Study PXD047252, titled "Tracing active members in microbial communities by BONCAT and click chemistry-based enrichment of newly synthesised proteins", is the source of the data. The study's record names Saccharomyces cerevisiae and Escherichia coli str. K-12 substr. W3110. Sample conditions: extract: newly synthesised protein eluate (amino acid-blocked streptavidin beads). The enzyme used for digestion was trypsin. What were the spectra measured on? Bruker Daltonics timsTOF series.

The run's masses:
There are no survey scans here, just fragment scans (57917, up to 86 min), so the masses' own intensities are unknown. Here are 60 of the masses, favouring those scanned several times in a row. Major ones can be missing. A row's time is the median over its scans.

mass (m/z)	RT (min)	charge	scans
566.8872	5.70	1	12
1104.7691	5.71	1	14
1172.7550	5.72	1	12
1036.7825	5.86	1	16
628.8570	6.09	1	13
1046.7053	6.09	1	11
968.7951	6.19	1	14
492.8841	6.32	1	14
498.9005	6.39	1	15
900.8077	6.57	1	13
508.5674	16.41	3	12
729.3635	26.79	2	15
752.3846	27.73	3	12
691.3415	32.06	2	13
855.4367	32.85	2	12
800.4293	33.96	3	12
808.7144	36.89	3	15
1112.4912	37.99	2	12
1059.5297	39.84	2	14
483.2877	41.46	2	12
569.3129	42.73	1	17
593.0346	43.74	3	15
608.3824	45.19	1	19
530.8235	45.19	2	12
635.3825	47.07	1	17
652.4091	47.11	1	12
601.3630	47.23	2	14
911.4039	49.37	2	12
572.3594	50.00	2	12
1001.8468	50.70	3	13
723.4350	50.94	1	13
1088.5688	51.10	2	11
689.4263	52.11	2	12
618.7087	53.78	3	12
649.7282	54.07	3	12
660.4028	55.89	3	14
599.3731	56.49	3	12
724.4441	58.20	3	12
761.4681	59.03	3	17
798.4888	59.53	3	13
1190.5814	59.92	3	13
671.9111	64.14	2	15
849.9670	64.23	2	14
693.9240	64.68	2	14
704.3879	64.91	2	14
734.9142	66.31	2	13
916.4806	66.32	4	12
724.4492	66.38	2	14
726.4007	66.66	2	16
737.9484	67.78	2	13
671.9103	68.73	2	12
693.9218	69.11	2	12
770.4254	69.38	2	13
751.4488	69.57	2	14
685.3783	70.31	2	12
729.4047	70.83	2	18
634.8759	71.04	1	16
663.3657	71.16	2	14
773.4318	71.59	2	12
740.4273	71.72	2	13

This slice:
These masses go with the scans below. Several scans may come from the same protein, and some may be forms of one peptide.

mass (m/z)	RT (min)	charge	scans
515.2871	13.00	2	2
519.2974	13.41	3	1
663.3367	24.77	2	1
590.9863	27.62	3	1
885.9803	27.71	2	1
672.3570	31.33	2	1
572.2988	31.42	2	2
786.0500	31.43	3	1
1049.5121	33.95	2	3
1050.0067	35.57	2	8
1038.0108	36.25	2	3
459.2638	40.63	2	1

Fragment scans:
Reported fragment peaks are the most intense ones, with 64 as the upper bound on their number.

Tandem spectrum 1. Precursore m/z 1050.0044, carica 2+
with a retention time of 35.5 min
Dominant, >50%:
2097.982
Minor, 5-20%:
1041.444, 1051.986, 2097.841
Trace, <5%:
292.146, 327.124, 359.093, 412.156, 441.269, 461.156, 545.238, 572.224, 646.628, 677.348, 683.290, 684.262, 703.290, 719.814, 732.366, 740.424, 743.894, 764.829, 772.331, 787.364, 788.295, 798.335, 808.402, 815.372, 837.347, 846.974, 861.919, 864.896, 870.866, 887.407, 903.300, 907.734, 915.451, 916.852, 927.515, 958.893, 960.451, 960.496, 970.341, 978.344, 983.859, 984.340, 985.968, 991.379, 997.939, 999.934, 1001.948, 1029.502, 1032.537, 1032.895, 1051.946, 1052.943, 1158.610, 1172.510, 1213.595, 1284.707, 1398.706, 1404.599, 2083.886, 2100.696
Fragment ions: 1041.444 b11-NH3; 927.515 y9; 815.372 b8; 985.968 y19++; 1213.595 y12; 798.335 b8-NH3; 1172.510 b12
Hits:
- GAQN(+0.98)GC(+57.02)IIAGDNPDAALALEK - 0.40
Source protein: Carbamoyl phosphate synthase small chain (carA, P0A6F2), if the peptide is right

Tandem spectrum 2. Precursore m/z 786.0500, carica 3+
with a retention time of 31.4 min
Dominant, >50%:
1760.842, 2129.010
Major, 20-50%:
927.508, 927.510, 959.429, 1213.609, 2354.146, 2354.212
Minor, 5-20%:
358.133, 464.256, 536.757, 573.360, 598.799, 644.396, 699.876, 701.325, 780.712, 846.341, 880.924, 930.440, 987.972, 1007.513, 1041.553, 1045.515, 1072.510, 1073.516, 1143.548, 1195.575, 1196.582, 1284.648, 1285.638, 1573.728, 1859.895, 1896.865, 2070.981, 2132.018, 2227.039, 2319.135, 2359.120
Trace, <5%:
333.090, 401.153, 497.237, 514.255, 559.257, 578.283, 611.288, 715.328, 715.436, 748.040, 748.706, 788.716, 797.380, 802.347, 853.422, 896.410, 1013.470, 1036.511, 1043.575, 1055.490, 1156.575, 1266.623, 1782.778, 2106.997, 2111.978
Fragment ions: 927.510 y9; 959.429 b9; 1213.609 y12; 846.341 b8; 464.256 y9++; 1196.582 y12-NH3; 573.360 y5; 1041.553 y10; 536.757 b10++; 598.799 y12-NH3++; 644.396 y6; 1896.865 b19; 1143.548 b11; 1073.516 b10 M+1; 1072.510 b10; 358.133 AGDN internal; 1284.648 y13; 1195.575 y12-H2O; 1266.623 y13-H2O; 715.436 y7; 1055.490 b10-NH3; 514.255 b5; 611.288 b6-H2O; 715.328 b14++; 1156.575 y11; 497.237 b5-NH3
Hits:
- EKGAQN(+0.98)GC(+57.02)IIAGDNPDAALALEK - 0.90
Source protein: Carbamoyl phosphate synthase small chain (carA, P0A6F2)

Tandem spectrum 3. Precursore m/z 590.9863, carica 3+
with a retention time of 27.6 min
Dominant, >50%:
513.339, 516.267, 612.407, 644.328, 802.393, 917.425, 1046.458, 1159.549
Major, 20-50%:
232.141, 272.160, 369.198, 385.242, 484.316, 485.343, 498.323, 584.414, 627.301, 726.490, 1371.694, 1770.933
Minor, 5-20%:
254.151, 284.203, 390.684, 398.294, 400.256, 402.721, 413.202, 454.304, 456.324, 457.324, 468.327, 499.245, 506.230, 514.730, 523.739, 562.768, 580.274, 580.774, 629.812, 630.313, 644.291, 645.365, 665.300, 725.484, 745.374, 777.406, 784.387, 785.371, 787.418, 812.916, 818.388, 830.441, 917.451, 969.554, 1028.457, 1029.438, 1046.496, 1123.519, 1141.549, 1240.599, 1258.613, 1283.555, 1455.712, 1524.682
Fragment ions: 516.267 y4; 917.425 y8; 802.393 y7; 1046.458 y9; 513.339 b5; 612.407 b6; 1159.549 y10; 644.328 y5; 584.414 a6; 369.198 y3; 485.343 a5; 232.141 y2; 272.160 SAL internal; 1371.694 y12; 627.301 y5-NH3; 385.242 SALL internal; 1029.438 y9-NH3; 725.484 b7; 523.739 y9++; 1141.549 y10-H2O; 630.313 y11++ M+1; 580.774 y10++ M+1; 1258.613 y11; 499.245 y4-NH3; 629.812 y11++; 1028.457 y9-H2O; 1240.599 y11-H2O; 580.274 y10++; 745.374 y6; 784.387 y7-H2O; 969.554 b9; 812.916 y15-H2O++; 400.256 b4; 514.730 y9-H2O++; 254.151 SAL-H2O internal; 785.371 y7-NH3
Hits:
- KSALLVLEDGTQFHGR - 0.99
Source protein: Carbamoyl phosphate synthase small chain (carA, P0A6F2)

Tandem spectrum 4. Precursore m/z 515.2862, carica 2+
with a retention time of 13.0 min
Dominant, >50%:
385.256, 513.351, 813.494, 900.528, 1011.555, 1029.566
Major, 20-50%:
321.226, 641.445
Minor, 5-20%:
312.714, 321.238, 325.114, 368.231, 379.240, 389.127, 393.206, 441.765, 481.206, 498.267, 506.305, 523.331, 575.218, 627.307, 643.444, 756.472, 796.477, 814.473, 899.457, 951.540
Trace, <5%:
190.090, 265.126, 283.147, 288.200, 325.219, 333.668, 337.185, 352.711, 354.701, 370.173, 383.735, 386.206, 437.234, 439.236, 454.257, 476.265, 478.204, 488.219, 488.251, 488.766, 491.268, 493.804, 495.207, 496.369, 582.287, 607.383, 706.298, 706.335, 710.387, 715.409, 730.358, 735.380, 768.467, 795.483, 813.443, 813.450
Fragment ions: 385.256 y3; 1029.566 precursor; 513.351 y4; 900.528 y8; 813.494 y7; 641.445 y5; 321.226 y5++; 756.472 y6; 368.231 y3-NH3; 627.307 b6-H2O; 312.714 y5-NH3++; 441.765 y8-H2O++; 389.127 b4; 795.483 y7-H2O; 288.200 y2
Hits:
- ESGDKKPLR - 0.99
Source protein: Small ribosomal subunit protein uS19 (rpsS, P0A7U5)

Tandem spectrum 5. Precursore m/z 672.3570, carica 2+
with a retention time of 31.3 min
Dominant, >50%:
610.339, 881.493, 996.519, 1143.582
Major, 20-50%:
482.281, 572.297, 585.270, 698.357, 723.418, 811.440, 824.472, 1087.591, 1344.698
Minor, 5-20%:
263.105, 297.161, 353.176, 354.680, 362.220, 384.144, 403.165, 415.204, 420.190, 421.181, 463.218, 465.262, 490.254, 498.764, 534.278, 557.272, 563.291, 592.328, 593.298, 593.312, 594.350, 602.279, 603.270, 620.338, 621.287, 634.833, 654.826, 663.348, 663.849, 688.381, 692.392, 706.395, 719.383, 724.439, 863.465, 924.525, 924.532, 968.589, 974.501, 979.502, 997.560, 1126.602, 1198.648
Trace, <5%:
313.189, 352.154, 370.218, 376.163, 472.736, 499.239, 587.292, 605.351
Fragment ions: 996.519 y9; 881.493 y8; 1143.582 y10; 610.339 y5; 482.281 y4; 723.418 y6; 824.472 y7; 572.297 y10++; 593.312 y5-NH3; 563.291 y10-H2O++; 663.849 precursor-NH3++; 979.502 y9-NH3; 663.348 precursor-H2O++; 603.270 b6-H2O; 362.220 y6++; 490.254 y9-NH3++; 498.764 y9++; 463.218 b4; 621.287 b6; 706.395 y6-NH3
Hits:
- SLFDGTLQGIHR - 0.99
Source protein: Carbamoyl phosphate synthase small chain (carA, P0A6F2)

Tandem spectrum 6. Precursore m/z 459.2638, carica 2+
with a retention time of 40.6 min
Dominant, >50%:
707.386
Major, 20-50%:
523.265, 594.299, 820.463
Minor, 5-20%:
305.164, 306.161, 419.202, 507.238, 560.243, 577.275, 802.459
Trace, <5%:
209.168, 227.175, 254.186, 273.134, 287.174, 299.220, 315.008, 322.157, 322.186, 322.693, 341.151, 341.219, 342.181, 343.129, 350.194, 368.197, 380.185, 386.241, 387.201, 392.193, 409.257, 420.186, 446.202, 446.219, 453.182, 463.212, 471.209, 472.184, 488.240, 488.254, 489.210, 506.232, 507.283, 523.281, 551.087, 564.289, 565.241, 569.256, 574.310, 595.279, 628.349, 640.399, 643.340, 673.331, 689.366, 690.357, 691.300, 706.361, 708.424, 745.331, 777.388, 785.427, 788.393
Fragment ions: 707.386 y6; 820.463 y7; 594.299 y5; 523.265 y4; 305.164 y2-NH3; 802.459 y7-H2O; 419.202 y3-NH3; 577.275 y5-NH3; 690.357 y6-NH3; 322.186 y2; 506.232 y4-NH3; 689.366 y6-H2O; 227.175 LI internal; 420.186 ASNF internal
Hits:
- PLIASNFR - 0.99
Source protein: Carbamoyl phosphate synthase small chain (carA, P0A6F2)

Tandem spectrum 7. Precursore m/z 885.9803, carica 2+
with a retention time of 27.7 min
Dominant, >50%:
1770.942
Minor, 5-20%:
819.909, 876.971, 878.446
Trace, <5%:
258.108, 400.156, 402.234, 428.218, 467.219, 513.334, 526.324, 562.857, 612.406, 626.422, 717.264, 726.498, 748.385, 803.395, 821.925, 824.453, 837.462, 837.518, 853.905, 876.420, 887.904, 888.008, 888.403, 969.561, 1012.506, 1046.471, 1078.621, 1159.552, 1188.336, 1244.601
Same neutral mass as scan 3, at another charge and at about the same time. Recurring here: that scan's b5, b6, b9, y9 and y10.
Fragment ions: 1770.942 precursor; 876.971 precursor-H2O++; 1159.552 y10; 513.334 b5; 837.518 b8-NH3; 1046.471 y9; 969.561 b9; 821.925 y15++; 612.406 b6
Hits:
- KSALLVLEDGTQFHGR - 0.80
Source protein: Carbamoyl phosphate synthase small chain (carA, P0A6F2), if the peptide is right

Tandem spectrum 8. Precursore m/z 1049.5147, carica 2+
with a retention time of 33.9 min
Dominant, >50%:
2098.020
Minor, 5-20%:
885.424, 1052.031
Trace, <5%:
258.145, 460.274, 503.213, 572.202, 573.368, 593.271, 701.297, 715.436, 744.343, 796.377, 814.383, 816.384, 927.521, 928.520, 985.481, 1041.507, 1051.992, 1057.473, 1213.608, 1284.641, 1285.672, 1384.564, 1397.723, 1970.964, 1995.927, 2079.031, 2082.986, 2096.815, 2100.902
Relative to scan 2, the neutral mass is about 258.11 Da lighter. The peaks in common include scan 2's y5, y7, y9, y12 and y13. Shifted by that mass: scan 2's b10 to 814.383 (b8 here), b11 to 885.424 (b9 here).
Fragment ions: 2098.020 precursor; 885.424 b9; 1213.608 y12; 1284.641 y13; 814.383 b8; 573.368 y5; 985.481 y19++; 1057.473 b11; 701.297 b7; 1397.723 y14; 460.274 y4; 796.377 b8-H2O; 927.521 y9; 715.436 y7; 258.145 y2-H2O
Hits:
- GAQNGC(+57.02)IIAGDNPDAALALEK - 0.90
Source protein: Carbamoyl phosphate synthase small chain (carA, P0A6F2)

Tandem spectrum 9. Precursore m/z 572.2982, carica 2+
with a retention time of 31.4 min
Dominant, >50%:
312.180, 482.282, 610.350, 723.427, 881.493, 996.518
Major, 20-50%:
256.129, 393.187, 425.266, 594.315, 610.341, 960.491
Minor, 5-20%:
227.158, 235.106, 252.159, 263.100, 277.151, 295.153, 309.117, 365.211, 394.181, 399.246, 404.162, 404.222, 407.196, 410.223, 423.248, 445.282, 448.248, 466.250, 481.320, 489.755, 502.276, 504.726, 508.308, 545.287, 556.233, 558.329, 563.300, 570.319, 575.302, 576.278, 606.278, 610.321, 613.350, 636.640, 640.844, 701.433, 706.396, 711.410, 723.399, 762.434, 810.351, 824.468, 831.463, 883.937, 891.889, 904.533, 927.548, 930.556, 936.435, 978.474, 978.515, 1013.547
Against scan 5, this peptide measures about 200.12 Da lighter. The peaks in common include that scan's y4, y5, y6, y7, y8 and y9. Moved by the same mass: that scan's b4 to 263.100 (b2 here).
Fragment ions: 881.493 y8; 996.518 y9; 723.427 y6; 482.282 y4; 312.180 y2; 610.341 y5; 425.266 y3; 824.468 y7; 295.153 y2-NH3; 235.106 a2; 706.396 y6-NH3; 489.755 y9-H2O++; 263.100 b2; 404.222 y7-NH3++; 563.300 precursor-H2O++; 978.515 y9-H2O
Hits:
- FDGTLQGIHR - 0.99
Source protein: Carbamoyl phosphate synthase small chain (carA, P0A6F2)

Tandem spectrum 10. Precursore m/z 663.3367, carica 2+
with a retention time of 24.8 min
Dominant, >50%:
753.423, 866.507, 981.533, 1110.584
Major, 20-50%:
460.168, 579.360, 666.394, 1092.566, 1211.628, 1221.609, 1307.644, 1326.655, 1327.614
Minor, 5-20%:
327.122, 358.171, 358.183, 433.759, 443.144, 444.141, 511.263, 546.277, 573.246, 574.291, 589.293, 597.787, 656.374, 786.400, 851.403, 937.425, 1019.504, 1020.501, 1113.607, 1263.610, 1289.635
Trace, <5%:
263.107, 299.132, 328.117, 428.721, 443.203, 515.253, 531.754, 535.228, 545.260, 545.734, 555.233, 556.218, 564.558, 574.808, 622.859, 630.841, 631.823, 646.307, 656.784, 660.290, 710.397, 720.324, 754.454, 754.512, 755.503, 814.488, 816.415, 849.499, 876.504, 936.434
Fragment ions: 753.423 y6; 981.533 y8; 866.507 y7; 1110.584 y9; 666.394 y5; 579.360 y4; 1092.566 y9-H2O; 1211.628 y10; 460.168 b4; 433.759 y7++; 443.144 b4-NH3; 573.246 b5; 556.218 b5-NH3; 849.499 y7-NH3; 328.117 b3-NH3; 555.233 b5-H2O; 660.290 b6; 545.260 a5
Hits:
- NTEDLSSYLKR - 0.99
Source protein: Carbamoyl phosphate synthase small chain (carA, P0A6F2)

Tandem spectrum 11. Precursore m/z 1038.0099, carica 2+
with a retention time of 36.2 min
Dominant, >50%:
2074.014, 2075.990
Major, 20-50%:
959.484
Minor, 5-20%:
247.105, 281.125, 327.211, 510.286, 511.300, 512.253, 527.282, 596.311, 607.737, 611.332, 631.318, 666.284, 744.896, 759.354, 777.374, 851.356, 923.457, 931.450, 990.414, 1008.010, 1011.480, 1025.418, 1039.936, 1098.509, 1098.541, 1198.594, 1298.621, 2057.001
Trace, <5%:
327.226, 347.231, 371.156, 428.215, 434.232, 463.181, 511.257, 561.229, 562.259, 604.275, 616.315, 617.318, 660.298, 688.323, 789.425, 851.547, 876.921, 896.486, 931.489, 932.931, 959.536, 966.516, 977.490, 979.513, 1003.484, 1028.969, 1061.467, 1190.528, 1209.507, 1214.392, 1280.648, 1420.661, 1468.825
Fragment ions: 959.484 b9-H2O; 611.332 y5; 759.354 b7-H2O; 527.282 b5; 931.450 y17++; 596.311 b6-H2O; 1098.541 y10; 510.286 y4; 1011.480 y9; 777.374 b7; 347.231 y3; 977.490 b9; 1280.648 y12-H2O; 896.486 y8
Hits:
- NVLAESYTVSDDGITYTVK - 0.99
Source protein: Glutathione-binding protein GsiB (gsiB, Q8X6V9)

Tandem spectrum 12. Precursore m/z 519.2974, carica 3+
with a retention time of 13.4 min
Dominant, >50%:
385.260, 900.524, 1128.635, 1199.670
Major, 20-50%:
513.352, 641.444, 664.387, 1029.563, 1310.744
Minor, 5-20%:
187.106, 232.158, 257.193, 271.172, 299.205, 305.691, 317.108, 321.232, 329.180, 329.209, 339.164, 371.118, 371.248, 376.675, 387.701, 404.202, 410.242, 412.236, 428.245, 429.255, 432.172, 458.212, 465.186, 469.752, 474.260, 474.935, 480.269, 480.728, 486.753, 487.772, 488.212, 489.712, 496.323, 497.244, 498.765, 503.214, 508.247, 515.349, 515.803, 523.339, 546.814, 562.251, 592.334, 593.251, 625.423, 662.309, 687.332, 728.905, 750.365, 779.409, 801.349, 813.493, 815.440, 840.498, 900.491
Relative to scan 4, this peptide measures about 526.31 Da heavier. The peaks in common include scan 4's y3, y4, y5, y5++, y7 and y8.
Fragment ions: 1199.670 y11; 900.524 y8; 1128.635 y10; 385.260 y3; 1029.563 y9; 513.352 y4; 641.444 y5; 1310.744 y12-NH3; 664.387 y12++; 728.905 y13++; 428.245 b4; 321.232 y5++; 813.493 y7; 410.242 b4-H2O; 496.323 y4-NH3; 271.172 y2-NH3; 299.205 KAV internal; 329.180 EKA internal
Hits:
- VEKAVESGDKKPLR - 0.99
Source protein: Small ribosomal subunit protein uS19 (rpsS, P0A7U5)

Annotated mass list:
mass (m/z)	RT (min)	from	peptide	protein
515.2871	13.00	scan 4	ESGDKKPLR	rpsS
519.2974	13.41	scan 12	VEKAVESGDKKPLR	rpsS
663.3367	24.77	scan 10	NTEDLSSYLKR	carA
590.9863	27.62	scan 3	KSALLVLEDGTQFHGR	carA
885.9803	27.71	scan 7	KSALLVLEDGTQFHGR (uncertain)	carA, if the peptide is right
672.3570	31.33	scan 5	SLFDGTLQGIHR	carA
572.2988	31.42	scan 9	FDGTLQGIHR	carA
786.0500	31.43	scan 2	EKGAQN(+0.98)GC(+57.02)IIAGDNPDAALALEK	carA
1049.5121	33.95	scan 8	GAQNGC(+57.02)IIAGDNPDAALALEK	carA
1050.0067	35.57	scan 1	GAQN(+0.98)GC(+57.02)IIAGDNPDAALALEK (only a guess)	carA, if the peptide is right
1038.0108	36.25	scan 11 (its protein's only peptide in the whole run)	NVLAESYTVSDDGITYTVK	gsiB (rests on one peptide)
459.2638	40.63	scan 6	PLIASNFR	carA

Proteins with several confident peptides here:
- Scans 2, 3, 5, 6, 8, 9 and 10: 7 peptides of Carbamoyl phosphate synthase small chain (carA, P0A6F2). These scans cover residues 3-18, 86-104, 124-146 and 331-342 of its 382 residues. Scans 1 and 7 may belong here too.
- Scans 4 and 12: 2 peptides of Small ribosomal subunit protein uS19 (rpsS, P0A7U5). These scans cover residues 19-32 of its 92 residues.